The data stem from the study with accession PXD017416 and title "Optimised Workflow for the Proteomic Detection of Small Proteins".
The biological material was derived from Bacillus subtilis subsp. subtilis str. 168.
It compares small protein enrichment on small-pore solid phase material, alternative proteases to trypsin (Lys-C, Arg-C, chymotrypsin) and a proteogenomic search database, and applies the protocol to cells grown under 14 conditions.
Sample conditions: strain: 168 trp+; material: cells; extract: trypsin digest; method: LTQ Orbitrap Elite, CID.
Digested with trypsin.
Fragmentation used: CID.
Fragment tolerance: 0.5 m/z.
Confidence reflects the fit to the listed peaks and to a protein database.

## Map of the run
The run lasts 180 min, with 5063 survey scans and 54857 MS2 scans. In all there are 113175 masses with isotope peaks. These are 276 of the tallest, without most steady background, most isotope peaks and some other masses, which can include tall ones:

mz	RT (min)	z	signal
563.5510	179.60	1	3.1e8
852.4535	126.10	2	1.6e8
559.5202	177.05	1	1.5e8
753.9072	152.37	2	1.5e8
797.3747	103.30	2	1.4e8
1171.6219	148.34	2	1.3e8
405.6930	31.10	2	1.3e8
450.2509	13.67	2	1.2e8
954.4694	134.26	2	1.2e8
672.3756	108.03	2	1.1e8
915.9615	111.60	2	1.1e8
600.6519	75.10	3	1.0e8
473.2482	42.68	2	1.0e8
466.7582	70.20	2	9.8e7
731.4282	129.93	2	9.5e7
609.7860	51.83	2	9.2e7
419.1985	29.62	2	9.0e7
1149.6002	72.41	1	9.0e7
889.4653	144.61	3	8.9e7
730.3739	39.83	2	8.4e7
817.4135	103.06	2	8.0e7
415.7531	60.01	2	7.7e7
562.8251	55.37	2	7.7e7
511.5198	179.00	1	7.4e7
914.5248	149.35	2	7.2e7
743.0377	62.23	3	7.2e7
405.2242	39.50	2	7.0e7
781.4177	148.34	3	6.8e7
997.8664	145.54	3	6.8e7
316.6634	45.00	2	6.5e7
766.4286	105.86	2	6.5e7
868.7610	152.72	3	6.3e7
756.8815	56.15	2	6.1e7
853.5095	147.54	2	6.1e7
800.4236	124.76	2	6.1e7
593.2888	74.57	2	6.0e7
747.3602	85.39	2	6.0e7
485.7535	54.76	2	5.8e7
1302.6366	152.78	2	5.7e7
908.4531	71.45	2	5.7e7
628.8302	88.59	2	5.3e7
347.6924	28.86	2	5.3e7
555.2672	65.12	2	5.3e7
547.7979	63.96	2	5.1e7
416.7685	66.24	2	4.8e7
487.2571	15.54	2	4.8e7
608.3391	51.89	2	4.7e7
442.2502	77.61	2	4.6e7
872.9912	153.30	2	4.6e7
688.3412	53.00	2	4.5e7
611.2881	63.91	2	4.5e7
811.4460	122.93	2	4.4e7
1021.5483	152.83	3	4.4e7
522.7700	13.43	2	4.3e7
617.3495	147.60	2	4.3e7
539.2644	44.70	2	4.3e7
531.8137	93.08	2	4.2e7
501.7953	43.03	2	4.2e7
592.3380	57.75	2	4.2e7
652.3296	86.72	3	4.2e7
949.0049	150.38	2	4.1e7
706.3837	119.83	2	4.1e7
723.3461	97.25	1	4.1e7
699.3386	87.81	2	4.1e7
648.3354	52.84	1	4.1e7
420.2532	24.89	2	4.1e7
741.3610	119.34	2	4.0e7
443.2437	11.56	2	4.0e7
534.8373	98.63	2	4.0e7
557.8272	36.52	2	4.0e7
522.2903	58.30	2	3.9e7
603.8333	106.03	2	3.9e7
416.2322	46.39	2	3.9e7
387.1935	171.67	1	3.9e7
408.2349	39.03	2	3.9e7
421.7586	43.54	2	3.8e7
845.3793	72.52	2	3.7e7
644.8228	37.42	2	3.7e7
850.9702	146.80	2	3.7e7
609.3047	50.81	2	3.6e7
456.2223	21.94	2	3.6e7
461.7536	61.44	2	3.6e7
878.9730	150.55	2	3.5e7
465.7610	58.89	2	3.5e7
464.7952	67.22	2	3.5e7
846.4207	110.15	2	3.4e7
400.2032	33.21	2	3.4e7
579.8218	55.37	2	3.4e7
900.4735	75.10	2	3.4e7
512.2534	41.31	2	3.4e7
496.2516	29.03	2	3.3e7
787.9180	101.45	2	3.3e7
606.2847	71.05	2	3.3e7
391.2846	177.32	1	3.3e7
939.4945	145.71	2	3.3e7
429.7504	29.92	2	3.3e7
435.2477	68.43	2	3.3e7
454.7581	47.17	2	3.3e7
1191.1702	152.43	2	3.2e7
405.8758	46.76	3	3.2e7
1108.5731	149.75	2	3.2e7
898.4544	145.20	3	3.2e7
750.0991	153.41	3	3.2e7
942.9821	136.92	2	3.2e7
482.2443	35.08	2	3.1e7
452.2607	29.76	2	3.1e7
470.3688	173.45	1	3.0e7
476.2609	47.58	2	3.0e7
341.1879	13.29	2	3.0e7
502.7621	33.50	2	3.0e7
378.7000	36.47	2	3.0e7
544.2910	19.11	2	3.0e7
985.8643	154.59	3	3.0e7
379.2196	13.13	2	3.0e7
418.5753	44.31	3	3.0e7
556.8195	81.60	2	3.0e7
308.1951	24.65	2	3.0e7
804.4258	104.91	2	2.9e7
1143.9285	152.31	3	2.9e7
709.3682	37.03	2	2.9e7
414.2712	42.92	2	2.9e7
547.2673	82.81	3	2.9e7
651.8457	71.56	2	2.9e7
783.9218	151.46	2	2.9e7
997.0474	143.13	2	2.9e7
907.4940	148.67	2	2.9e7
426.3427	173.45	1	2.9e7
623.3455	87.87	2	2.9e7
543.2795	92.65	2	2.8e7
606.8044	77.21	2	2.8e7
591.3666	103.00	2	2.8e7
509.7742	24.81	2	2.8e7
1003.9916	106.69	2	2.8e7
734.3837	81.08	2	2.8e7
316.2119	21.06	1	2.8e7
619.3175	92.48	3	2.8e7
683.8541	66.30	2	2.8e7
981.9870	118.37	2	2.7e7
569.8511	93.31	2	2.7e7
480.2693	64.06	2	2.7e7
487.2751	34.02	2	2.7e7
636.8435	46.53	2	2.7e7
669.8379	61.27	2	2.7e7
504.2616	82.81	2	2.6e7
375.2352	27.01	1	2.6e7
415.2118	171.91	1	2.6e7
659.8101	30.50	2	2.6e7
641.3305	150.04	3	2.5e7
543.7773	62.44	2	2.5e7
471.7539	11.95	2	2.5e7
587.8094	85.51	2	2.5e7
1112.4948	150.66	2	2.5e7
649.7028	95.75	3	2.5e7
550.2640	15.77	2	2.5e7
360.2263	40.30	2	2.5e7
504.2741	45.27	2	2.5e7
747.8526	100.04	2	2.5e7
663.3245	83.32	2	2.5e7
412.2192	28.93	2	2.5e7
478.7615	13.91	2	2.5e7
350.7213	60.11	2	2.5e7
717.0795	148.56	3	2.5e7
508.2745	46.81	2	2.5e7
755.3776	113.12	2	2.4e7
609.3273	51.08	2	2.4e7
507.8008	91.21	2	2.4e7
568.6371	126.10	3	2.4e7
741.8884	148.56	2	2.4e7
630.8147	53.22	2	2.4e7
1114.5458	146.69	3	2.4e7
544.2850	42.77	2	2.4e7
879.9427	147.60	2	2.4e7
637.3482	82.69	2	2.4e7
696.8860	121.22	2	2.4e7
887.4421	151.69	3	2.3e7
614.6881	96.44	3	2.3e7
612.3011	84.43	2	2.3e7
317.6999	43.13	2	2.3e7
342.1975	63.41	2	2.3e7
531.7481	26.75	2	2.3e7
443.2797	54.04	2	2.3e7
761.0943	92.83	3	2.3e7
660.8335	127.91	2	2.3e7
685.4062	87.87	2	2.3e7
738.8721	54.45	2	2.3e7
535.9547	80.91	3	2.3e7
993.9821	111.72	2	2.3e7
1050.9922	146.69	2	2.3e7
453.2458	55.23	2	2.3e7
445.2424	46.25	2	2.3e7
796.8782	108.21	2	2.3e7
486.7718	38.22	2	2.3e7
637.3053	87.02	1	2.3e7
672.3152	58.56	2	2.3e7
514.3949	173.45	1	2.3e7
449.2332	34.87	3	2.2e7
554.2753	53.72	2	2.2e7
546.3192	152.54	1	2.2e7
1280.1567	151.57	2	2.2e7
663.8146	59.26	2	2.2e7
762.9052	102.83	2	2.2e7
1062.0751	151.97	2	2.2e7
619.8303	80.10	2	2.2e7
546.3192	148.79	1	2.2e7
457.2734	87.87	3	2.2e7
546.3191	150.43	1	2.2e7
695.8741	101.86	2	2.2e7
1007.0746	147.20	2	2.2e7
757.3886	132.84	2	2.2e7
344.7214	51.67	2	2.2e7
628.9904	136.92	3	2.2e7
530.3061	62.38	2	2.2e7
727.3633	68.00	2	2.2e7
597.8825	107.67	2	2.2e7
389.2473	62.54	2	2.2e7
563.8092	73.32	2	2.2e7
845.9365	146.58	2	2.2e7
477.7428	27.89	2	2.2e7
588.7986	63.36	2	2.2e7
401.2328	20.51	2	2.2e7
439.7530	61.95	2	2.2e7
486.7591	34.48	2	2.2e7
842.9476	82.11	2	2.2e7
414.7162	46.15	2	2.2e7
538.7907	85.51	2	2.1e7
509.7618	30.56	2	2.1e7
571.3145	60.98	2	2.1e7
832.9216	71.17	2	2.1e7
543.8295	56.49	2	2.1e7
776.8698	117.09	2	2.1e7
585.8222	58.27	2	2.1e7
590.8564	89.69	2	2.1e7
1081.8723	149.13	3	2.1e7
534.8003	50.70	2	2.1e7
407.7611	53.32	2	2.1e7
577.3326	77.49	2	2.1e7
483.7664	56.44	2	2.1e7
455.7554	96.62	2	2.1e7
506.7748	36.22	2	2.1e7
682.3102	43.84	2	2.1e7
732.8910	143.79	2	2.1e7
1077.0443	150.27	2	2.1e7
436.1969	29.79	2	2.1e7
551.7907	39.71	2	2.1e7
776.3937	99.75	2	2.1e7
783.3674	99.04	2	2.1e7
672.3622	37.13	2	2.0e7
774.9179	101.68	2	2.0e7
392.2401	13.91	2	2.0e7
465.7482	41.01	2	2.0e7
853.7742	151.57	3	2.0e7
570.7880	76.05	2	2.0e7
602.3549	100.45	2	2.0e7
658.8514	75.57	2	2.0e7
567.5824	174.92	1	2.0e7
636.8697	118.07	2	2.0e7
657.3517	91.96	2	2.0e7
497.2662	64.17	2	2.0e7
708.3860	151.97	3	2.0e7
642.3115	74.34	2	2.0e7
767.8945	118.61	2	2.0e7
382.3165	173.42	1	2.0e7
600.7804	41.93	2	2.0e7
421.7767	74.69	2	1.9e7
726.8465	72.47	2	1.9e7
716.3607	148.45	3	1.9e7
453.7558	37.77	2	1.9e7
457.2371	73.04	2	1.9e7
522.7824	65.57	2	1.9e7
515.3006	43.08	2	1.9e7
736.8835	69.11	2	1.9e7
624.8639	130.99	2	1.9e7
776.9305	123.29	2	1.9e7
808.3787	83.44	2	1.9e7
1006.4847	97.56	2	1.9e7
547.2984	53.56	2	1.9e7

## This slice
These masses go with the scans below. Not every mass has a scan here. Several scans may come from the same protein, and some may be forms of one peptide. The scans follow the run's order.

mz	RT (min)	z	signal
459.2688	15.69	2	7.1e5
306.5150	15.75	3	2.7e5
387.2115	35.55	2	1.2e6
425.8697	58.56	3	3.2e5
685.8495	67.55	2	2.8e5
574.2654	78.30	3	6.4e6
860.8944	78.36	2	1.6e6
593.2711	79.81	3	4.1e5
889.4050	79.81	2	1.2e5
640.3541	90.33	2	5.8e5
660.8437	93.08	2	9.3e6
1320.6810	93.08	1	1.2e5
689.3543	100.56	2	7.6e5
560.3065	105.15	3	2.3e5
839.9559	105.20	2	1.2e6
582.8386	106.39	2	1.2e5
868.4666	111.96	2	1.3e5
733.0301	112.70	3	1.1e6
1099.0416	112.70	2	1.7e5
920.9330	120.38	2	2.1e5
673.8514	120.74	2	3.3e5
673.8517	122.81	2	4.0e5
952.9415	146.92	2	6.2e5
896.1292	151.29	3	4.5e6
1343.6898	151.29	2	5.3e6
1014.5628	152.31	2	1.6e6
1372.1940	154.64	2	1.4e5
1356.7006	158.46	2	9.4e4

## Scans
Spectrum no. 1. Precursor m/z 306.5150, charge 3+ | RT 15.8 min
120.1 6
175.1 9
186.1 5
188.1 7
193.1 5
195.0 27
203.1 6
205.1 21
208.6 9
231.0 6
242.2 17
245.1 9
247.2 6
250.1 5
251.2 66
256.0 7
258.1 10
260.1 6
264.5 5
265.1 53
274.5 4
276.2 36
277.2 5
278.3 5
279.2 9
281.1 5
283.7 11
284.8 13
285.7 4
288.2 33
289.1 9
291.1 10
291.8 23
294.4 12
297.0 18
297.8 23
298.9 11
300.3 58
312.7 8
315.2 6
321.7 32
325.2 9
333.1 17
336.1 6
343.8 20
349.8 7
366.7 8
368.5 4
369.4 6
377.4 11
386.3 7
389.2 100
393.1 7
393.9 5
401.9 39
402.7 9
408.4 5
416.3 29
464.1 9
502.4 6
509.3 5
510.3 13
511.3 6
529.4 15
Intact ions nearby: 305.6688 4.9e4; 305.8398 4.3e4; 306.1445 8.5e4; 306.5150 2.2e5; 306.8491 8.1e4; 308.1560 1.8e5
Peak identities: y_2 = 276.2 | y_3 = 389.2 | y_4 = 502.4 | y_6²⁺ = 366.7 | b_4 = 416.3 | b_4²⁺ = 208.6 | b_5 = 529.4 | b_5²⁺ = 265.1 | b_6²⁺ = 321.7
Putative IDs:
1. GKTELLEK, 95%
Protein: UTP--glucose-1-phosphate uridylyltransferase (gtaB, Q05852)

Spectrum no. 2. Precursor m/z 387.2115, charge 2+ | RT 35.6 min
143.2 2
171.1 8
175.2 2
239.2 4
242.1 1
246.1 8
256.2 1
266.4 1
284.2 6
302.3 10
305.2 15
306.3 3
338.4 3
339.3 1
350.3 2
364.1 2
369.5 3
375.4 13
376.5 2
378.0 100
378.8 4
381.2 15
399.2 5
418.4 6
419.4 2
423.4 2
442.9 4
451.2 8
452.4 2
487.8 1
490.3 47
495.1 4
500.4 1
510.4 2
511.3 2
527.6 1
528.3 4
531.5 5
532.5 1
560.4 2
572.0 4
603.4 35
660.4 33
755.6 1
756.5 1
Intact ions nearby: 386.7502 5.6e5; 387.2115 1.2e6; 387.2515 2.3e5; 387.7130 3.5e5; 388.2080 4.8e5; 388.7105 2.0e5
Peak identities: y_2 = 246.1 | y_3 = 375.4 | y_4 = 490.3 | y_5 = 603.4 | y_5²⁺ = 302.3 | y_6 = 660.4 | b_2 = 171.1 | b_3 = 284.2 | b_4 = 399.2 | b_5 = 528.3 | b_4-H2O = 381.2 | a_2 = 143.2 | p-H2O²⁺ = 378.0 | y_3 iso1 = 376.5
Putative IDs:
1. LGIDEAR, 95%
Protein: Uroporphyrinogen decarboxylase (hemE, P32395)

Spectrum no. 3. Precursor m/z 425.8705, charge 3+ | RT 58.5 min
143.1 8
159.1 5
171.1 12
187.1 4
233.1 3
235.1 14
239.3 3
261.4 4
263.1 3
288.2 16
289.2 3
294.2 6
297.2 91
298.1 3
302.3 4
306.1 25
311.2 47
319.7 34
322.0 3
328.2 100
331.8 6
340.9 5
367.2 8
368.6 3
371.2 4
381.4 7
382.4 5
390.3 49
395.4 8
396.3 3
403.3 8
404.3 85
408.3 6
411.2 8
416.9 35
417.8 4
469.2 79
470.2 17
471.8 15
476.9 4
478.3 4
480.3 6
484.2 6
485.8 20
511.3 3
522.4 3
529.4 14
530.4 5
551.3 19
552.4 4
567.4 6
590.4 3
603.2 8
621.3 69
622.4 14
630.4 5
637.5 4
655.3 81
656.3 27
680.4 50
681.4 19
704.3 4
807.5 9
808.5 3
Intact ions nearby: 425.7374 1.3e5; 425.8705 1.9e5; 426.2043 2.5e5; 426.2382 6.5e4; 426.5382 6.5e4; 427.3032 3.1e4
Peak identities: y_2 = 306.1 | y_3 = 469.2 | y_3²⁺ = 235.1 | y_4 = 655.3 | y_4²⁺ = 328.2 | b_2 = 187.1 | b_6 = 621.3 | b_6²⁺ = 311.2 | b_7 = 807.5 | b_7²⁺ = 404.3 | b_8²⁺ = 485.8 | b_9²⁺ = 551.3 | y_2-H2O = 288.2 | b_7-H2O²⁺ = 395.4 | b_6-H2O or y_9²⁺ = 603.2 | y_3 iso1 = 470.2 | b_6 iso1 = 622.4 | y_4 iso1 = 656.3 | b_7 iso1 = 808.5
Putative IDs:
1. ADHTPVWYMR, 99%
Protein: Uroporphyrinogen decarboxylase (hemE, P32395)

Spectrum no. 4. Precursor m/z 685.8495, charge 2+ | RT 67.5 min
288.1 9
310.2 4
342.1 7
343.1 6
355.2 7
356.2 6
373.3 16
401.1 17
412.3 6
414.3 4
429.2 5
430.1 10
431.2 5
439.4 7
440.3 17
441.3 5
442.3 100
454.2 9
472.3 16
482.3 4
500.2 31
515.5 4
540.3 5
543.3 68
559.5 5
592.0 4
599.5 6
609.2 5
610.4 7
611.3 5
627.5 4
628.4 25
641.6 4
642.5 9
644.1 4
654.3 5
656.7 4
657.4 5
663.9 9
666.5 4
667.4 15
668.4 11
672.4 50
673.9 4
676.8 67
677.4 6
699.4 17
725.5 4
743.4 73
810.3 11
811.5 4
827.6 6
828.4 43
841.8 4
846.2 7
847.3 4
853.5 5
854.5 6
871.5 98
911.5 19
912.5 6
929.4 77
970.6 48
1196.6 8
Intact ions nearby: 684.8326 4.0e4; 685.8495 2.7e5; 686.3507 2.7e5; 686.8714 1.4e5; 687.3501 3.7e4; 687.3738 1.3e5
Peak identities: y_4 = 442.3 | y_5 = 543.3 | y_6 = 672.4 | y_7 = 743.4 | y_8 = 871.5 | y_9 = 970.6 | y_12²⁺ = 657.4 | b_3 = 288.1 | b_4 = 401.1 | b_5 = 500.2 | b_6 = 628.4 | b_7 = 699.4 | b_8 = 828.4 | b_9 = 929.4 | b_12 = 1196.6 | y_6-H2O = 654.3 | y_7-H2O = 725.5 | y_8-H2O = 853.5 | y_8-NH3 = 854.5 | b_5-H2O = 482.3 | b_6-H2O = 610.4 | b_8-H2O = 810.3 | b_9-H2O = 911.5 | a_4 = 373.3 | a_5 = 472.3 | p-H2O²⁺ = 676.8
Putative IDs:
1. GDDIVQAETPGLR, 99%
Protein: UTP--glucose-1-phosphate uridylyltransferase (gtaB, Q05852)

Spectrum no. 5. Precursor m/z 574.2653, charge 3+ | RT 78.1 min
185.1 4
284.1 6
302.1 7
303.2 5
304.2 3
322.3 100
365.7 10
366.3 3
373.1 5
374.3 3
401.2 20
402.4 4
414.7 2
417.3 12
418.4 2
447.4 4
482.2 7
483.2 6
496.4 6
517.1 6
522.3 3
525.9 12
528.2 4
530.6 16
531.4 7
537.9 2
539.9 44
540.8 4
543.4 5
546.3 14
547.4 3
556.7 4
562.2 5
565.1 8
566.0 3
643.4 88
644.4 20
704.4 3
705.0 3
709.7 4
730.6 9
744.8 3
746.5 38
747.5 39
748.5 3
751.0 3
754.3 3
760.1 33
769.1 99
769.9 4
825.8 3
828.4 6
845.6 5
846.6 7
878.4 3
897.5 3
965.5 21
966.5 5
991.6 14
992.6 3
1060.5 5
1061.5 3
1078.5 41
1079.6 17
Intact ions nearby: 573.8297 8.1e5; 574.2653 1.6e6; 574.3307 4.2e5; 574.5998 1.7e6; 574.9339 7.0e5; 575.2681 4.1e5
Peak identities: y_3 = 417.3 | y_4 = 546.3 | y_5 = 643.4 | y_5²⁺ = 322.3 | y_6 = 730.6 | y_6²⁺ = 365.7 | y_7²⁺ = 447.4 | y_11²⁺ = 704.4 | y_12²⁺ = 769.1 | b_7 = 828.4 | b_7²⁺ = 414.7 | b_9 = 1078.5 | b_9²⁺ = 539.9 | y_12-H2O²⁺ = 760.1 | b_9-H2O = 1060.5 | b_9-H2O²⁺ = 530.6 | a_4 = 401.2 | b_8 or y_8-NH3 = 991.6 | y_3 iso1 = 418.4 | y_4 iso1 = 547.4 | y_5 iso1 = 644.4 | b_9-H2O iso1 = 1061.5 | b_9 iso1 = 1079.6
Putative IDs:
1. AIEDHFDYSPELER, 99%
Protein: UTP--glucose-1-phosphate uridylyltransferase (gtaB, Q05852)

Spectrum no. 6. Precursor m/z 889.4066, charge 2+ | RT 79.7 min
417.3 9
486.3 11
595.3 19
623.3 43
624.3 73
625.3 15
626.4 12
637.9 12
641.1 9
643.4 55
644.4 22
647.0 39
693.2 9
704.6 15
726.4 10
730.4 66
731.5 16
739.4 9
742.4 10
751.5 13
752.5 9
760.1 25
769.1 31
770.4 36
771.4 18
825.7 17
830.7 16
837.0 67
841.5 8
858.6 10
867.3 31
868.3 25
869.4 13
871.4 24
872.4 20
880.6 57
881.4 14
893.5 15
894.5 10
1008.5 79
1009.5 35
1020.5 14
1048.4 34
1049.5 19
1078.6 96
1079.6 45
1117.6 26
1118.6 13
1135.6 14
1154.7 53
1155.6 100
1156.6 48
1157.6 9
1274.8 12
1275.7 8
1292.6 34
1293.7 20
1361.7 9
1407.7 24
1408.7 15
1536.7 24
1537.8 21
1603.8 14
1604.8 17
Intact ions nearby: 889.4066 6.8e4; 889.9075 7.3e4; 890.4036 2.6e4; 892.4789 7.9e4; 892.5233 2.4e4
Compared with scan 5, this peptide measures about 57.02 Da heavier. The peaks in common include scan 5's y_3, y_5, y_6, y_11²⁺ and y_12²⁺. Moved by the same mass: that scan's b_9 to 1135.6.
Peak identities: y_3 = 417.3 | y_5 = 643.4 | y_6 = 730.4 | y_7 = 893.5 | y_8 = 1008.5 | y_9 = 1155.6 | y_10 = 1292.6 | y_10²⁺ = 647.0 | y_11 = 1407.7 | y_11²⁺ = 704.6 | y_12 = 1536.7 | y_12²⁺ = 769.1 | y_13²⁺ = 825.7 | b_4 = 486.3 | b_5 = 623.3 | b_6 = 770.4 | b_8 = 1048.4 | b_9 = 1135.6 | b_11 = 1361.7 | b_13 = 1603.8 | y_12-H2O²⁺ = 760.1 | b_9-H2O = 1117.6 | a_5 = 595.3 | a_6 = 742.4 | a_8 = 1020.5 | p-H2O²⁺ = 880.6 | y_5 iso1 = 644.4 | y_6 iso1 = 731.5 | b_6 iso1 = 771.4 | y_7 iso1 = 894.5 | y_8 iso1 = 1009.5 | b_8 iso1 = 1049.5 | b_9-H2O iso1 = 1118.6 | y_9 iso1 = 1156.6 | y_10 iso1 = 1293.7 | y_11 iso1 = 1408.7 | y_12 iso1 = 1537.8 | b_13 iso1 = 1604.8
Putative IDs:
1. [+57.0215]-AIEDHFDYSPELER, 90%
Protein: UTP--glucose-1-phosphate uridylyltransferase (gtaB, Q05852)

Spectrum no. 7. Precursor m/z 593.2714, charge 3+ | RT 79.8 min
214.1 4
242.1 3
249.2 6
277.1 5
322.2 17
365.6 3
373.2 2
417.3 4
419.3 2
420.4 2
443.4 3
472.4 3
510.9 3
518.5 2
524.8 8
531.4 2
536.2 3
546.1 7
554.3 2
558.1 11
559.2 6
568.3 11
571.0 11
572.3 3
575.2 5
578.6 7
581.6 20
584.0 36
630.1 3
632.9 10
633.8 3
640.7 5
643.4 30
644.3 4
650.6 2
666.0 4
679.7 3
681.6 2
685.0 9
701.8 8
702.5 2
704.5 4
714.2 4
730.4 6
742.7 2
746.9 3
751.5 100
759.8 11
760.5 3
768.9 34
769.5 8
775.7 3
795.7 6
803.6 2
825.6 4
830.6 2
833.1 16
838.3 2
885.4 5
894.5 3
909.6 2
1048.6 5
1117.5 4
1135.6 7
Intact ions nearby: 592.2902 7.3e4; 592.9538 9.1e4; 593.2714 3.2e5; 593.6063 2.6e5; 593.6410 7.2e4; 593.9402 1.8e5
Same neutral mass as scan 6, at another charge and at about the same time. Recurring here: scan 6's b_8, b_9, y_3, y_5, y_6, y_11²⁺, y_12²⁺ and y_13²⁺.
Peak identities: y_3 = 417.3 | y_5 = 643.4 | y_5²⁺ = 322.2 | y_6 = 730.4 | y_11²⁺ = 704.5 | y_12²⁺ = 768.9 | y_13²⁺ = 825.6 | b_2 = 242.1 | b_7 = 885.4 | b_7²⁺ = 443.4 | b_8 = 1048.6 | b_8²⁺ = 524.8 | b_9 = 1135.6 | b_9²⁺ = 568.3 | y_12-H2O²⁺ = 759.8 | b_9-H2O = 1117.5 | a_2 = 214.1 | y_5 iso1 = 644.3
Putative IDs:
1. [+57.0215]-AIEDHFDYSPELER, 85%
Protein: UTP--glucose-1-phosphate uridylyltransferase (gtaB, Q05852)

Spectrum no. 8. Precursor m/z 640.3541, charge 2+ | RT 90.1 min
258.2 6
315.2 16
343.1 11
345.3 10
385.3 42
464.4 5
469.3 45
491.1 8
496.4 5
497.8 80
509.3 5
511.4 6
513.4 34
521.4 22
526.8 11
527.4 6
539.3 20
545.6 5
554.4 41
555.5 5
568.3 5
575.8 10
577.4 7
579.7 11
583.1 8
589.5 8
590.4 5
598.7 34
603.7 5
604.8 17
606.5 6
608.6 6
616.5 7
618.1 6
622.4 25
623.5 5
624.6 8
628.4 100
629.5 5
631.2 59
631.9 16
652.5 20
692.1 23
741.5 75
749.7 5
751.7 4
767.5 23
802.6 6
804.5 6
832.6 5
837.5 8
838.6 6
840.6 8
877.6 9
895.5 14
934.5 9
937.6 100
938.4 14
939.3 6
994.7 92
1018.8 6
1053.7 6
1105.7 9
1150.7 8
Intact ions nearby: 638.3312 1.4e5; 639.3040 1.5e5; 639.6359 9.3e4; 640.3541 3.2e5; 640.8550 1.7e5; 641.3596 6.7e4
Peak identities: y_3 = 385.3 | y_4 = 513.4 | y_5 = 628.4 | y_6 = 741.5 | y_7 = 840.6 | y_8 = 937.6 | y_8²⁺ = 469.3 | y_9 = 994.7 | y_9²⁺ = 497.8 | y_10²⁺ = 554.4 | y_11²⁺ = 583.1 | b_4 = 343.1 | b_6 = 539.3 | b_7 = 652.5 | b_8 = 767.5 | b_9 = 895.5 | b_11 = 1105.7 | y_4-NH3 = 496.4 | b_9-H2O = 877.6 | a_3 = 258.2 | a_4 = 315.2 | a_6 = 511.4 | p-H2O²⁺ = 631.2 | y_5 iso1 = 629.5
Putative IDs:
1. N[+0.9840]GIGPVIDQPIR, 98%
Protein: Uroporphyrinogen decarboxylase (hemE, P32395)

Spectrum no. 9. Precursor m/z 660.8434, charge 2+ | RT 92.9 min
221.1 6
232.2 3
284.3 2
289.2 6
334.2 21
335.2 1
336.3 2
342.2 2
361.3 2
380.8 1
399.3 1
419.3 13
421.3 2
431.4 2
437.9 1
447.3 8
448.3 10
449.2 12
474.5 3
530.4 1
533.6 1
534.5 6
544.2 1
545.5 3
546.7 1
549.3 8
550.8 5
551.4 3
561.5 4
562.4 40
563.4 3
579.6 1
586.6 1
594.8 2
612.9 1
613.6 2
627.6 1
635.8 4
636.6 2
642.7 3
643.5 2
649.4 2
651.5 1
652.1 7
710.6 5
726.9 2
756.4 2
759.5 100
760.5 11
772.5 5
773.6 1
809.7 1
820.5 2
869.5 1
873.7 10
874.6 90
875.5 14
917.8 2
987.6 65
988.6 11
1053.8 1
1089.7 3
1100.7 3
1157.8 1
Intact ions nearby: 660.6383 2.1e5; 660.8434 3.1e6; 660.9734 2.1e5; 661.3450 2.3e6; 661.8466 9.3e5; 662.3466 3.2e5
Peak identities: y_2 = 232.2 | y_3 = 361.3 | y_4 = 448.3 | y_5 = 549.3 | y_7 = 759.5 | y_8 = 874.6 | y_9 = 987.6 | y_10 = 1100.7 | b_2 = 221.1 | b_3 = 334.2 | b_4 = 447.3 | b_5 = 562.4 | b_7 = 772.5 | b_8 = 873.7 | b_10 = 1089.7 | a_4 = 419.3 | a_5 = 534.5 | p-H2O²⁺ = 652.1 | b_5 iso1 = 563.4 | y_7 iso1 = 760.5 | b_7 iso1 = 773.6 | y_8 iso1 = 875.5 | y_9 iso1 = 988.6
Putative IDs:
1. YGIIDPLTSEGR, 99%
Protein: UTP--glucose-1-phosphate uridylyltransferase (gtaB, Q05852)

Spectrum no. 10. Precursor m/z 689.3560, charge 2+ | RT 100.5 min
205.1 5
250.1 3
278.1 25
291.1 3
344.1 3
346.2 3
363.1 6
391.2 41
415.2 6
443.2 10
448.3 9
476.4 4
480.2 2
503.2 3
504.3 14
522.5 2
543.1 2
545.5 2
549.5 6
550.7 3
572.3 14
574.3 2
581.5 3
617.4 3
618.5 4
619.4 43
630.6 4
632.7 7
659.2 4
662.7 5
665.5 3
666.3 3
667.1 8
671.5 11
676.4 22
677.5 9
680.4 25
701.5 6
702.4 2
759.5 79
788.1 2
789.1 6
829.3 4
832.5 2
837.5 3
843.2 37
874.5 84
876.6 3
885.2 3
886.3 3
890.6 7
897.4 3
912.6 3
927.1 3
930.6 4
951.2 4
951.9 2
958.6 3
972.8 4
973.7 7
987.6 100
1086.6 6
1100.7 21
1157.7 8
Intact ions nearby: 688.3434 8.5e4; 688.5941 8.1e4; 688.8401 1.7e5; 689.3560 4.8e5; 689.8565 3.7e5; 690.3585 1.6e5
Against scan 9, this peptide measures about 57.03 Da heavier. The peaks in common include scan 9's y_4, y_5, y_7, y_8, y_9 and y_10. Shifted by that mass: scan 9's b_2 to 278.1, b_3 to 391.2, b_4 to 504.3, b_5 to 619.4, b_8 to 930.6.
Peak identities: y_4 = 448.3 | y_5 = 549.5 | y_7 = 759.5 | y_8 = 874.5 | y_9 = 987.6 | y_10 = 1100.7 | y_11 = 1157.7 | b_2 = 278.1 | b_3 = 391.2 | b_4 = 504.3 | b_5 = 619.4 | b_8 = 930.6 | b_8-H2O = 912.6 | a_4 = 476.4 | p-H2O²⁺ = 680.4
Putative IDs:
1. [+57.0215]-YGIIDPLTSEGR, 90%
Protein: UTP--glucose-1-phosphate uridylyltransferase (gtaB, Q05852)

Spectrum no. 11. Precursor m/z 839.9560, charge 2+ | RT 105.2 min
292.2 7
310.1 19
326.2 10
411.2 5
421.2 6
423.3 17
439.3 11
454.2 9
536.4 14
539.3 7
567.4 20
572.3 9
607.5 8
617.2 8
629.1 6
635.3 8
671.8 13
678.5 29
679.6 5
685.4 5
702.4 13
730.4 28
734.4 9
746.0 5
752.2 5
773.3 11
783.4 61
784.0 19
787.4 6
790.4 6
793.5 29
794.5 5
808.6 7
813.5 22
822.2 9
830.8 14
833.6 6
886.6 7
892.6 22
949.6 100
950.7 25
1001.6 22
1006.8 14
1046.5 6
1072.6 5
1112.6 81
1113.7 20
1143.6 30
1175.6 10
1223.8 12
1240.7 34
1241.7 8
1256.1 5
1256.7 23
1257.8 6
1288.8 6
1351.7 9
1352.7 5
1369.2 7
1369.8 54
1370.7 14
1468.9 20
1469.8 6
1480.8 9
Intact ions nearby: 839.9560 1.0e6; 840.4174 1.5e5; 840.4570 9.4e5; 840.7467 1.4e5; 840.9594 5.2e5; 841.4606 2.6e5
Peak identities: y_3 = 423.3 | y_4 = 536.4 | y_5 = 607.5 | y_6 = 678.5 | y_7 = 793.5 | y_8 = 892.6 | y_9 = 949.6 | y_10 = 1112.6 | y_11 = 1240.7 | y_12²⁺ = 685.4 | y_13 = 1468.9 | y_14²⁺ = 783.4 | b_4 = 439.3 | b_5 = 567.4 | b_6 = 730.4 | b_7 = 787.4 | b_8 = 886.6 | b_9 = 1001.6 | b_10 = 1072.6 | b_11 = 1143.6 | b_12 = 1256.7 | y_11-NH3 = 1223.8 | b_4-H2O = 421.2 | a_4 = 411.2 | a_5 = 539.3 | a_6 = 702.4 | y_2 or b_3 = 310.1 | b_13-H2O or y_12-H2O = 1351.7 | y_12 or b_13 = 1369.8 | p-H2O²⁺ = 830.8 | y_6 iso1 = 679.6 | y_7 iso1 = 794.5 | y_9 iso1 = 950.7 | y_10 iso1 = 1113.7 | y_11 iso1 = 1241.7 | b_12 iso1 = 1257.8 | y_13 iso1 = 1469.8
Putative IDs:
1. LPVEQYGVDAAILYK, 99%
Protein: Uroporphyrinogen decarboxylase (hemE, P32395)

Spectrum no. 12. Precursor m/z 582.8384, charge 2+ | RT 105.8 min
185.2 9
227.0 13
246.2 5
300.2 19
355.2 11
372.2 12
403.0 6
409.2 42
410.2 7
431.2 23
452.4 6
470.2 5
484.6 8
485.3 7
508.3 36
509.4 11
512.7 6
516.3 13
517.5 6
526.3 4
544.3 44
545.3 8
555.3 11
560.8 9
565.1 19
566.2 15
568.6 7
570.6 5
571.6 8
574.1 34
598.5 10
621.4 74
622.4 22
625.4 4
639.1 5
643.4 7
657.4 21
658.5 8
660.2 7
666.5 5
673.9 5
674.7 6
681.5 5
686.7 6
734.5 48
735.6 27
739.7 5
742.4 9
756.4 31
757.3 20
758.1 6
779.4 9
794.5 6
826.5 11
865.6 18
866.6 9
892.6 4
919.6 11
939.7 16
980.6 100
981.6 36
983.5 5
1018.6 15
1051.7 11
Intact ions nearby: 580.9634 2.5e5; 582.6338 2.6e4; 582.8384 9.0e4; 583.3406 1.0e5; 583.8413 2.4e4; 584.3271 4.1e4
Peak identities: y_2 = 246.2 | y_3 = 409.2 | y_4 = 508.3 | y_5 = 621.4 | y_6 = 734.5 | y_7 = 865.6 | y_8 = 980.6 | y_9 = 1051.7 | b_2 = 185.2 | b_3 = 300.2 | b_4 = 431.2 | b_5 = 544.3 | b_6 = 657.4 | b_7 = 756.4 | b_8 = 919.6 | b_9 = 1018.6 | p-H2O²⁺ = 574.1 | y_3 iso1 = 410.2 | y_4 iso1 = 509.4 | b_5 iso1 = 545.3 | y_5 iso1 = 622.4 | b_6 iso1 = 658.5 | y_6 iso1 = 735.6 | b_7 iso1 = 757.3 | y_7 iso1 = 866.6 | y_8 iso1 = 981.6
Putative IDs:
1. LADMIIVYVK, 99%
Protein: Uroporphyrinogen decarboxylase (hemE, P32395)

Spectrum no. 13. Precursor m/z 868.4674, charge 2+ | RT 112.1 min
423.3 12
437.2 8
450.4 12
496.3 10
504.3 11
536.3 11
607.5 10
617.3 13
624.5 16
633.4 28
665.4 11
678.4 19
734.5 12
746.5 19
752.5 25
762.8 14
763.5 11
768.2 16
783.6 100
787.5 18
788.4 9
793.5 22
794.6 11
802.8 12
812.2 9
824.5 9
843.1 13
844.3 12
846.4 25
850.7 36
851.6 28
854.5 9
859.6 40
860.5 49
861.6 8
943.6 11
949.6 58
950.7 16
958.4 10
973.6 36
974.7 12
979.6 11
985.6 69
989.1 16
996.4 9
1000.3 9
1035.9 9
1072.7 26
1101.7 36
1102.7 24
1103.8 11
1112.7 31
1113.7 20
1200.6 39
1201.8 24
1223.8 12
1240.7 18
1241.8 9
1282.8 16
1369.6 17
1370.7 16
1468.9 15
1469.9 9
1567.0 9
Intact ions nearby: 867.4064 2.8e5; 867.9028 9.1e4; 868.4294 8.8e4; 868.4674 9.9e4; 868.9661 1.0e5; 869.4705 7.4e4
Relative to scan 11, this peptide measures about 57.02 Da heavier. Shared peaks include that scan's y_5, y_6, y_7, y_9, y_10, y_11, y_13 and y_14²⁺. Moved by the same mass: that scan's b_4 to 496.3, b_5 to 624.5, b_6 to 787.5, b_8 to 943.6, b_11 to 1200.6.
Peak identities: y_3 = 423.3 | y_4 = 536.3 | y_5 = 607.5 | y_6 = 678.4 | y_7 = 793.5 | y_9 = 949.6 | y_10 = 1112.7 | y_11 = 1240.7 | y_12 = 1369.6 | y_13 = 1468.9 | y_14²⁺ = 783.6 | b_4 = 496.3 | b_5 = 624.5 | b_6 = 787.5 | b_8 = 943.6 | b_11 = 1200.6 | a_10 = 1101.7 | p-H2O²⁺ = 859.6 | b_6 iso1 = 788.4 | y_7 iso1 = 794.6 | y_9 iso1 = 950.7 | y_10 iso1 = 1113.7 | b_11 iso1 = 1201.8 | y_11 iso1 = 1241.8 | y_12 iso1 = 1370.7 | y_13 iso1 = 1469.9
Putative IDs:
1. [+57.0215]-LPVEQYGVDAAILYK, 70%
Protein: Uroporphyrinogen decarboxylase (hemE, P32395), if the peptide is right

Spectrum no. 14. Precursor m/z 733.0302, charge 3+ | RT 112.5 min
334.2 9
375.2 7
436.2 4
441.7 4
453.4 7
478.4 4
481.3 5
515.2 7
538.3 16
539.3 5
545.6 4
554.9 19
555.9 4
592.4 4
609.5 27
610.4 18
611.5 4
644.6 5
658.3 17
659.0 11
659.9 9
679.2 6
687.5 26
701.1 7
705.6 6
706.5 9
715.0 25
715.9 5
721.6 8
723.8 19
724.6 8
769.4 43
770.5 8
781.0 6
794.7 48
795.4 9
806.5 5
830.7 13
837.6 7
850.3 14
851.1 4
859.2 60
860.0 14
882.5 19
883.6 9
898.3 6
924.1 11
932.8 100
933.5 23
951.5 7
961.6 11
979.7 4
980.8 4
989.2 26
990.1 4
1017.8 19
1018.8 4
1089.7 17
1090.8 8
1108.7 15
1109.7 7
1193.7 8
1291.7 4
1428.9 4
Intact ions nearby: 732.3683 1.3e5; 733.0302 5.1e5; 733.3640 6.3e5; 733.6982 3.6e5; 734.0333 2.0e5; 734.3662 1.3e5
Peak identities: y_3 = 375.2 | y_4 = 538.3 | y_5 = 609.5 | y_6 = 769.4 | y_7 = 882.5 | y_9 = 1108.7 | y_9²⁺ = 554.9 | y_11²⁺ = 687.5 | y_13²⁺ = 794.7 | y_14²⁺ = 859.2 | y_15²⁺ = 932.8 | y_16²⁺ = 989.2 | y_17²⁺ = 1017.8 | b_3 = 334.2 | b_8 = 961.6 | b_9 = 1089.7 | b_9²⁺ = 545.6 | b_11²⁺ = 658.3 | b_12 = 1428.9 | b_12²⁺ = 715.0 | b_14²⁺ = 830.7 | b_7-H2O = 806.5 | a_4 = 453.4 | y_4 iso1 = 539.3 | y_6 iso1 = 770.5 | y_7 iso1 = 883.6 | b_9 iso1 = 1090.8 | y_9 iso1 = 1109.7
Putative IDs:
1. YGLFEITHQPELC[+57.0215]AYVTR, 99%
Protein: Uroporphyrinogen decarboxylase (hemE, P32395)

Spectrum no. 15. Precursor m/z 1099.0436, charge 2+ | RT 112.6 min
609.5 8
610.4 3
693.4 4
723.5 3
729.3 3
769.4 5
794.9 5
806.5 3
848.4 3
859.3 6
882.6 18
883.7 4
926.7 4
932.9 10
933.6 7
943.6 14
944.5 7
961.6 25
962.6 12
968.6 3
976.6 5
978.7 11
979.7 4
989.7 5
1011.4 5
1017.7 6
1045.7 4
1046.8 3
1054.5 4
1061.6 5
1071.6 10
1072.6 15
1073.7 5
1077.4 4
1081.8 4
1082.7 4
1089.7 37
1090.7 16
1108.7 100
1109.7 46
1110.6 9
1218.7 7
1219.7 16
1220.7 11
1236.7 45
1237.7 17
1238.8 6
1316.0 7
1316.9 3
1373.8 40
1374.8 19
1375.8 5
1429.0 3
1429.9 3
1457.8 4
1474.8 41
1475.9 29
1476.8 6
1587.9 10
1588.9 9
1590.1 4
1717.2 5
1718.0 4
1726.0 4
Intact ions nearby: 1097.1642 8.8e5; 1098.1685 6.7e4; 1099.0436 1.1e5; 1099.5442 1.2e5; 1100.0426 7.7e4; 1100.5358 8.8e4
The same neutral mass as scan 14, in a different charge state and at about the same time. Shared peaks include that scan's b_9, b_12, y_5, y_6, y_7, y_9, y_15²⁺ and y_17²⁺.
Peak identities: y_5 = 609.5 | y_6 = 769.4 | y_7 = 882.6 | y_9 = 1108.7 | y_10 = 1236.7 | y_11 = 1373.8 | y_12 = 1474.8 | y_13 = 1587.9 | y_15²⁺ = 932.9 | y_17²⁺ = 1017.7 | b_6 = 723.5 | b_8 = 961.6 | b_9 = 1089.7 | b_12 = 1429.0 | y_10-H2O = 1218.7 | y_10-NH3 = 1219.7 | y_12-NH3 = 1457.8 | b_7-H2O = 806.5 | b_8-H2O = 943.6 | b_9-H2O = 1071.6 | b_9-NH3 = 1072.6 | a_8 = 933.6 | a_9 = 1061.6 | y_7 iso1 = 883.7 | b_8-H2O iso1 = 944.5 | b_8 iso1 = 962.6 | b_9-NH3 iso1 = 1073.7 | b_9 iso1 = 1090.7 | y_9 iso1 = 1109.7 | y_10-NH3 iso1 = 1220.7 | y_10 iso1 = 1237.7 | y_11 iso1 = 1374.8 | b_12 iso1 = 1429.9 | y_12 iso1 = 1475.9
Putative IDs:
1. YGLFEITHQPELC[+57.0215]AYVTR, 99%
Protein: Uroporphyrinogen decarboxylase (hemE, P32395)

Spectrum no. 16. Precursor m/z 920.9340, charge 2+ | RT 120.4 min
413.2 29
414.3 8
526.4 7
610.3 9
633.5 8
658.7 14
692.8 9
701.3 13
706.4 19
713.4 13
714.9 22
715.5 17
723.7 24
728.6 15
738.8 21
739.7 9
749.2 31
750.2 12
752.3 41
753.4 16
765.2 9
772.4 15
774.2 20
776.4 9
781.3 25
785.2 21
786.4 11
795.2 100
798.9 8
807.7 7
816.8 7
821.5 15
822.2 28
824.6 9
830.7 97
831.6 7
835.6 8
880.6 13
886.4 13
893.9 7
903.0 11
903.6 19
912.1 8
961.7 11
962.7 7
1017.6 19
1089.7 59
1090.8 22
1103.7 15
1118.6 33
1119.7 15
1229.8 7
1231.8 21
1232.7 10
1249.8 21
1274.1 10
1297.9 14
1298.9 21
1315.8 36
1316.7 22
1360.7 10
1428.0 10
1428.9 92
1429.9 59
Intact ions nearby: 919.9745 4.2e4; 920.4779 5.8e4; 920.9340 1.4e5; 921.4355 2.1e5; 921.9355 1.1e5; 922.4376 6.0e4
Relative to scan 14, this peptide measures about 356.22 Da lighter. Shared peaks include scan 14's b_8, b_9, b_11²⁺ and b_12. Shifted by that mass: that scan's y_6 to 413.2 (y_3 here), y_7 to 526.4 (y_4 here), y_9 to 752.3 (y_6 here).
Peak identities: y_3 = 413.2 | y_4 = 526.4 | y_6 = 752.3 | y_7 = 880.6 | y_8 = 1017.6 | y_9 = 1118.6 | y_10 = 1231.8 | y_11 = 1360.7 | b_5 = 610.3 | b_6 = 723.7 | b_7 = 824.6 | b_8 = 961.7 | b_9 = 1089.7 | b_11 = 1315.8 | b_11²⁺ = 658.7 | b_12 = 1428.9 | b_13²⁺ = 795.2 | b_11-H2O = 1297.9 | b_11-NH3 = 1298.9 | b_14²⁺ or y_14-H2O²⁺ = 830.7 | p-H2O²⁺ = 912.1 | y_3 iso1 = 414.3 | y_6 iso1 = 753.4 | b_8 iso1 = 962.7 | b_9 iso1 = 1090.8 | y_9 iso1 = 1119.7 | y_10 iso1 = 1232.7 | b_11 iso1 = 1316.7 | b_12 iso1 = 1429.9
Putative IDs:
1. YGLFEITHQPELC[+57.0215]AY, 99%
Protein: Uroporphyrinogen decarboxylase (hemE, P32395)

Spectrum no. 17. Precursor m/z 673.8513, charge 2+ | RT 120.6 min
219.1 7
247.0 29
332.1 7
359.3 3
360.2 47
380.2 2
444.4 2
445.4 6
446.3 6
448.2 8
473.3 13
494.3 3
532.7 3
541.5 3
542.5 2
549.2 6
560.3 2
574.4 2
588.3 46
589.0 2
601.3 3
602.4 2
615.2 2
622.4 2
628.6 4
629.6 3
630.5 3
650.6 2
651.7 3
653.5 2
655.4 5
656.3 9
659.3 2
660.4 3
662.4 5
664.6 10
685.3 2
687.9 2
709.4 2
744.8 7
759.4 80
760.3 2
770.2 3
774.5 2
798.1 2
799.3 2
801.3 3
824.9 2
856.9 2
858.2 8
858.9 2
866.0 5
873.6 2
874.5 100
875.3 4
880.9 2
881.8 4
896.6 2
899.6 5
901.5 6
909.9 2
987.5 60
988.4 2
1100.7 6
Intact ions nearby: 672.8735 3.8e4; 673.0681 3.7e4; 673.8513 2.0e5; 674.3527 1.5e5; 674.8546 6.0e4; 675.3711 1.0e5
Against scan 9, this peptide measures about 26.02 Da heavier. The peaks in common include that scan's y_4, y_5, y_7, y_8, y_9 and y_10. Moved by the same mass: that scan's b_2 to 247.0, b_3 to 360.2, b_4 to 473.3, b_5 to 588.3, b_8 to 899.6.
Peak identities: y_4 = 448.2 | y_5 = 549.2 | y_6 = 662.4 | y_7 = 759.4 | y_7²⁺ = 380.2 | y_8 = 874.5 | y_9 = 987.5 | y_9²⁺ = 494.3 | y_10 = 1100.7 | b_2 = 247.0 | b_3 = 360.2 | b_4 = 473.3 | b_5 = 588.3 | b_6 = 685.3 | b_8 = 899.6 | a_2 = 219.1 | a_4 = 445.4 | p-H2O²⁺ = 664.6 | y_7 iso1 = 760.3 | y_8 iso1 = 875.3 | y_9 iso1 = 988.4
Putative IDs:
1. [+26.0157]-YGIIDPLTSEGR, 90%
Protein: UTP--glucose-1-phosphate uridylyltransferase (gtaB, Q05852)

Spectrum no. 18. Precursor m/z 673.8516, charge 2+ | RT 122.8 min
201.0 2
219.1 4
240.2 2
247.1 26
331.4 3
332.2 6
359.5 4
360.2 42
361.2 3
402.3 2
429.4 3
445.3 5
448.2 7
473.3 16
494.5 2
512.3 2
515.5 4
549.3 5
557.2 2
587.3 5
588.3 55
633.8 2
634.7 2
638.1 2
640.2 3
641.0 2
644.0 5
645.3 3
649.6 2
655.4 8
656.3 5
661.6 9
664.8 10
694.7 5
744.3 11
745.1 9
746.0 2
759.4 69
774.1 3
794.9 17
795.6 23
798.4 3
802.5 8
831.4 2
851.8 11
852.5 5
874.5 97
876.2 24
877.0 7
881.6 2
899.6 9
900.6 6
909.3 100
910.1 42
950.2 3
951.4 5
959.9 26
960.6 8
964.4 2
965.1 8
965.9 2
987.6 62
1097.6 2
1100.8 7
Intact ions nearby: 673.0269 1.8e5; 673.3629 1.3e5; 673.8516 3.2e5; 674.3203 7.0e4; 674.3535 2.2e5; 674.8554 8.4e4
Same precursor as scan 17, but 2 min later. Recurring here: that scan's b_5, b_8, y_4, y_5, y_7, y_8, y_9 and y_10.
Peak identities: y_3 = 361.2 | y_4 = 448.2 | y_5 = 549.3 | y_7 = 759.4 | y_8 = 874.5 | y_9 = 987.6 | y_10 = 1100.8 | b_2 = 247.1 | b_3 = 360.2 | b_4 = 473.3 | b_5 = 588.3 | b_7 = 798.4 | b_8 = 899.6 | b_8-H2O = 881.6 | b_10-H2O = 1097.6 | a_2 = 219.1 | a_3 = 332.2 | a_4 = 445.3 | p-H2O²⁺ = 664.8 | b_8 iso1 = 900.6
Putative IDs:
1. [+26.0157]-YGIIDPLTSEGR, 90%
Protein: UTP--glucose-1-phosphate uridylyltransferase (gtaB, Q05852)

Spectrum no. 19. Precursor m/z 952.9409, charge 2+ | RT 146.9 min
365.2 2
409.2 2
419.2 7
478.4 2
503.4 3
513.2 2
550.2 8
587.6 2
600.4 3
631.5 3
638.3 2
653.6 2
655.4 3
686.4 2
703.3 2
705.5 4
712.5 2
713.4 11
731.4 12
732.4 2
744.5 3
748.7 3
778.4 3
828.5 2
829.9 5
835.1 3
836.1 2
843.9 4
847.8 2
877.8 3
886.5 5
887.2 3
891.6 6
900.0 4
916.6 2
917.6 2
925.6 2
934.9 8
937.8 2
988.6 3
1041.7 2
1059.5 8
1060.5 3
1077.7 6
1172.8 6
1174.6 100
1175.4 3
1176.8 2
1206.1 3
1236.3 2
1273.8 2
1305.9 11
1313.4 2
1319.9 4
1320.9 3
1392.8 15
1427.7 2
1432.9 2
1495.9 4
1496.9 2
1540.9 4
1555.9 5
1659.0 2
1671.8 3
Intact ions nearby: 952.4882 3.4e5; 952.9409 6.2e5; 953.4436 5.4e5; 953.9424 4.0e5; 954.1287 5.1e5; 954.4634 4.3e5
Peak identities: y_3 = 365.2 | y_4 = 478.4 | y_6 = 705.5 | y_7 = 891.6 | y_9 = 1077.7 | y_10 = 1174.6 | y_11 = 1305.9 | y_11²⁺ = 653.6 | y_12 = 1392.8 | y_13 = 1555.9 | b_4 = 513.2 | b_5 = 600.4 | b_6 = 731.4 | b_7 = 828.5 | b_12 = 1427.7 | b_13 = 1540.9 | b_14 = 1671.8 | b_6-H2O = 713.4 | b_8-H2O = 925.6 | a_6 = 703.3 | b_6 iso1 = 732.4
Putative IDs:
1. AFMYSMPDAWNLLMSK, 99%
Protein: Uroporphyrinogen decarboxylase (hemE, P32395)

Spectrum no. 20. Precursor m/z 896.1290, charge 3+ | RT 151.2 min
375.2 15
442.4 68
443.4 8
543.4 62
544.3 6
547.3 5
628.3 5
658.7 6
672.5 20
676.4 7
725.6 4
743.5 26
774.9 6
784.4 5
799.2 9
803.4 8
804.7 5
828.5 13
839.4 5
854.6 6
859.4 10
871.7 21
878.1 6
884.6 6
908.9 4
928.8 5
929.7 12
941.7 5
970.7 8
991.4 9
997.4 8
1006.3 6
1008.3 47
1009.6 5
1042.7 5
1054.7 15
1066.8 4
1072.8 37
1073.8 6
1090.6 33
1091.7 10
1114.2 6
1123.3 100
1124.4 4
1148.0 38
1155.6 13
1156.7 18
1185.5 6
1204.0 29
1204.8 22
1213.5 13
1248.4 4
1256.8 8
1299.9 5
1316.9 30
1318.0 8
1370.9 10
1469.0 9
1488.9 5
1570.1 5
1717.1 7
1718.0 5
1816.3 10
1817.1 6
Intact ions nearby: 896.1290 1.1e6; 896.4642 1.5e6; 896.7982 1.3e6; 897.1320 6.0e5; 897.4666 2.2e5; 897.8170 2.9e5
Relative to scan 4, this peptide measures about 1315.68 Da heavier. Recurring here: that scan's y_4, y_5, y_6, y_7, y_8 and y_9. Moved by the same mass: scan 4's b_4 to 1717.1 (b_16 here), b_5 to 1816.3 (b_17 here).
Peak identities: y_4 = 442.4 | y_5 = 543.4 | y_6 = 672.5 | y_7 = 743.5 | y_8 = 871.7 | y_9 = 970.7 | y_13 = 1370.9 | y_15²⁺ = 799.2 | y_19²⁺ = 1006.3 | y_22²⁺ = 1156.7 | y_23²⁺ = 1213.5 | b_3 = 375.2 | b_5 = 547.3 | b_6 = 676.4 | b_9 = 991.4 | b_10 = 1090.6 | b_12 = 1316.9 | b_14 = 1488.9 | b_16 = 1717.1 | b_16²⁺ = 859.4 | b_17 = 1816.3 | b_19²⁺ = 1008.3 | b_20²⁺ = 1072.8 | b_21²⁺ = 1123.3 | b_24²⁺ = 1256.8 | y_7-H2O = 725.6 | y_8-NH3 = 854.6 | y_10-NH3 = 1066.8 | y_19-H2O²⁺ = 997.4 | y_22-H2O²⁺ = 1148.0 | b_21-H2O²⁺ = 1114.2 | y_4 iso1 = 443.4 | y_5 iso1 = 544.3 | b_10 iso1 = 1091.7 | b_12 iso1 = 1318.0 | b_16 iso1 = 1718.0 | b_17 iso1 = 1817.1
Putative IDs:
1. NFIGDEPFAVLLGDDIVQAETPGLR, 99%
Protein: UTP--glucose-1-phosphate uridylyltransferase (gtaB, Q05852)

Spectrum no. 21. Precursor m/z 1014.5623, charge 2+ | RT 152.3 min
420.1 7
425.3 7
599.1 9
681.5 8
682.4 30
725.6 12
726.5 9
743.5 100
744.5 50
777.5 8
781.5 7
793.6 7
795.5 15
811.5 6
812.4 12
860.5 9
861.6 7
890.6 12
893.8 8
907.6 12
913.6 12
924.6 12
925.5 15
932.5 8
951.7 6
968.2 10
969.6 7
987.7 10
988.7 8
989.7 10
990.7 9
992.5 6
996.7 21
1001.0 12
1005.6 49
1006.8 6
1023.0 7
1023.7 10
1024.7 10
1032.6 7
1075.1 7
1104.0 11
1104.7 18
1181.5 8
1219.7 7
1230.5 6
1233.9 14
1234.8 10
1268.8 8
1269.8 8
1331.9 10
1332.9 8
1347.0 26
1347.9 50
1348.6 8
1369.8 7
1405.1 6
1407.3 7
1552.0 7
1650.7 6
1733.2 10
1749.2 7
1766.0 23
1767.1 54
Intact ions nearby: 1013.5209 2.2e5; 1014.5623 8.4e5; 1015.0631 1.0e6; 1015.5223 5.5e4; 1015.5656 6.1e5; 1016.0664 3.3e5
Peak identities: y_7 = 682.4 | y_8 = 795.5 | y_11 = 1104.7 | y_13 = 1331.9 | b_8 = 924.6 | b_9 = 1023.7 | b_11 = 1233.9 | b_12 = 1347.0 | b_17 = 1766.0 | y_8-H2O = 777.5 | y_9-H2O = 890.6 | y_10-H2O = 987.7 | b_7-NH3 = 793.6 | b_8-NH3 = 907.6 | b_11 iso1 = 1234.8 | y_13 iso1 = 1332.9
Putative IDs:
1. LLVNEQLNVPLIGFSGAPF, 90%
Protein: Uroporphyrinogen decarboxylase (hemE, P32395)

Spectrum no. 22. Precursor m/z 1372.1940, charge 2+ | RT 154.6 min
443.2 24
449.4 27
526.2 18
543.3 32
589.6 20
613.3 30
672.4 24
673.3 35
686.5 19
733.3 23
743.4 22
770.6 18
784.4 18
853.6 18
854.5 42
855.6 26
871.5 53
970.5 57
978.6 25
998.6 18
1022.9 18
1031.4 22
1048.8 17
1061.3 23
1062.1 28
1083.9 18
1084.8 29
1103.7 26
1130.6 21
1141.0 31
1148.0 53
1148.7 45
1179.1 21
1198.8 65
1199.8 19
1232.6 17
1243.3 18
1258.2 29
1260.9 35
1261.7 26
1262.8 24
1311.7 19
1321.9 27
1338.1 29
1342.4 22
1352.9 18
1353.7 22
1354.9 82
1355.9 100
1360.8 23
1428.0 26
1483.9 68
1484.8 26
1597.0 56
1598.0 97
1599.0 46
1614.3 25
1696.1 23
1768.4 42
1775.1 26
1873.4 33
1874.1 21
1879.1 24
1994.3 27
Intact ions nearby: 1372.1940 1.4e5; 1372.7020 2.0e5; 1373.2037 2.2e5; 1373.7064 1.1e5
Peak identities: -
Putative IDs: unassigned

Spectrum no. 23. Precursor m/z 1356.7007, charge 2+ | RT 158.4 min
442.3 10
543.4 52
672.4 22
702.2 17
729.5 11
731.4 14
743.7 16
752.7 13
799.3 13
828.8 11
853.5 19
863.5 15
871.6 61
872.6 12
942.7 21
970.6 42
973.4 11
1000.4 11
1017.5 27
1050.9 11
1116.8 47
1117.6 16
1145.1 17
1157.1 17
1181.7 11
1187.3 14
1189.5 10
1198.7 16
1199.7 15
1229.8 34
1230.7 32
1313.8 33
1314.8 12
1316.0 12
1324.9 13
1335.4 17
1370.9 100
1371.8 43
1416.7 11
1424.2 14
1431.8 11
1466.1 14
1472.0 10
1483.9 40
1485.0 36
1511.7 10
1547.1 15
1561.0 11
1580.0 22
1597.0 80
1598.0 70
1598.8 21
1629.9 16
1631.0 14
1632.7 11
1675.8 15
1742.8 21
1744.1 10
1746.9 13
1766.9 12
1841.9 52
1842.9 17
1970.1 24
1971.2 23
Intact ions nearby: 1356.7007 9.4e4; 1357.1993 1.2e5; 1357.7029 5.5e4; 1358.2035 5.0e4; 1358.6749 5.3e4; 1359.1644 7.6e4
Compared with scan 20, the neutral mass is about 26.02 Da heavier. Shared peaks include scan 20's y_4, y_5, y_6, y_7, y_8, y_9 and y_13. Moved by the same mass: that scan's b_6 to 702.2, b_9 to 1017.5, b_10 to 1116.8, b_16 to 1742.8, b_17 to 1841.9.
Peak identities: y_4 = 442.3 | y_5 = 543.4 | y_6 = 672.4 | y_7 = 743.7 | y_8 = 871.6 | y_9 = 970.6 | y_11 = 1198.7 | y_12 = 1313.8 | y_13 = 1370.9 | y_14 = 1483.9 | y_15 = 1597.0 | y_17 = 1766.9 | b_6 = 702.2 | b_9 = 1017.5 | b_10 = 1116.8 | b_11 = 1229.8 | b_15 = 1629.9 | b_16 = 1742.8 | b_17 = 1841.9 | b_18 = 1970.1 | y_8-H2O = 853.5 | y_11-NH3 = 1181.7 | y_15-NH3 = 1580.0 | b_9-NH3 = 1000.4 | b_12-H2O = 1324.9 | y_15²⁺ or b_7 = 799.3 | y_8 iso1 = 872.6 | b_10 iso1 = 1117.6 | y_11 iso1 = 1199.7 | b_11 iso1 = 1230.7 | y_12 iso1 = 1314.8 | y_13 iso1 = 1371.8 | y_14 iso1 = 1485.0 | y_15 iso1 = 1598.0 | b_15 iso1 = 1631.0 | b_17 iso1 = 1842.9 | b_18 iso1 = 1971.2
Putative IDs:
1. [+26.0157]-NFIGDEPFAVLLGDDIVQAETPGLR, 90%
Protein: UTP--glucose-1-phosphate uridylyltransferase (gtaB, Q05852)

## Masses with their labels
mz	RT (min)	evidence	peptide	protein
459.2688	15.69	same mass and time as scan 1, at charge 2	GKTELLEK	gtaB
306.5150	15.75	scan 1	GKTELLEK	gtaB
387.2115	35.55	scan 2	LGIDEAR	hemE
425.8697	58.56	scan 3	ADHTPVWYMR	hemE
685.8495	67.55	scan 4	GDDIVQAETPGLR	gtaB
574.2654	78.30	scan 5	AIEDHFDYSPELER	gtaB
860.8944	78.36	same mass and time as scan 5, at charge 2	AIEDHFDYSPELER	gtaB
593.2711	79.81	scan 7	[+57.0215]-AIEDHFDYSPELER	gtaB
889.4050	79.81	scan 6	[+57.0215]-AIEDHFDYSPELER	gtaB
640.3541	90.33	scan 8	N[+0.9840]GIGPVIDQPIR	hemE
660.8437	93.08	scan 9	YGIIDPLTSEGR	gtaB
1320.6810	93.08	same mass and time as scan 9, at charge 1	YGIIDPLTSEGR	gtaB
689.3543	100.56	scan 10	[+57.0215]-YGIIDPLTSEGR	gtaB
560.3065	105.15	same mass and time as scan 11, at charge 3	LPVEQYGVDAAILYK	hemE
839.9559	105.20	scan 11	LPVEQYGVDAAILYK	hemE
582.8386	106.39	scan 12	LADMIIVYVK	hemE
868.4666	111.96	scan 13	[+57.0215]-LPVEQYGVDAAILYK (uncertain)	hemE, if the peptide is right
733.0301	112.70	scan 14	YGLFEITHQPELC[+57.0215]AYVTR	hemE
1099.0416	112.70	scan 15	YGLFEITHQPELC[+57.0215]AYVTR	hemE
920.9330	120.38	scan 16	YGLFEITHQPELC[+57.0215]AY	hemE
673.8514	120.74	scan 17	[+26.0157]-YGIIDPLTSEGR	gtaB
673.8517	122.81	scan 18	[+26.0157]-YGIIDPLTSEGR	gtaB
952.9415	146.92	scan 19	AFMYSMPDAWNLLMSK	hemE
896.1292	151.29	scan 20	NFIGDEPFAVLLGDDIVQAETPGLR	gtaB
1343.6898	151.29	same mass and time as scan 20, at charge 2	NFIGDEPFAVLLGDDIVQAETPGLR	gtaB
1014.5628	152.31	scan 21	LLVNEQLNVPLIGFSGAPF	hemE
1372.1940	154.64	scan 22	unlabelled	-
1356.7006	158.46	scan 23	[+26.0157]-NFIGDEPFAVLLGDDIVQAETPGLR	gtaB

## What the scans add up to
- Scans 1, 4, 5, 6, 7, 9, 10, 17, 18, 20 and 23: 5 peptides of UTP--glucose-1-phosphate uridylyltransferase (gtaB, Q05852). These scans cover residues 63-76, 82-89, 119-143 and 170-181 of its 292 residues.
- Scans 2, 3, 8, 11, 12, 14, 15, 16, 19 and 21: 9 peptides of Uroporphyrinogen decarboxylase (hemE, P32395). These scans cover residues 20-29, 45-77, 94-105, 131-149, 169-194 and 269-275 of its 353 residues. Scan 13 may belong here too.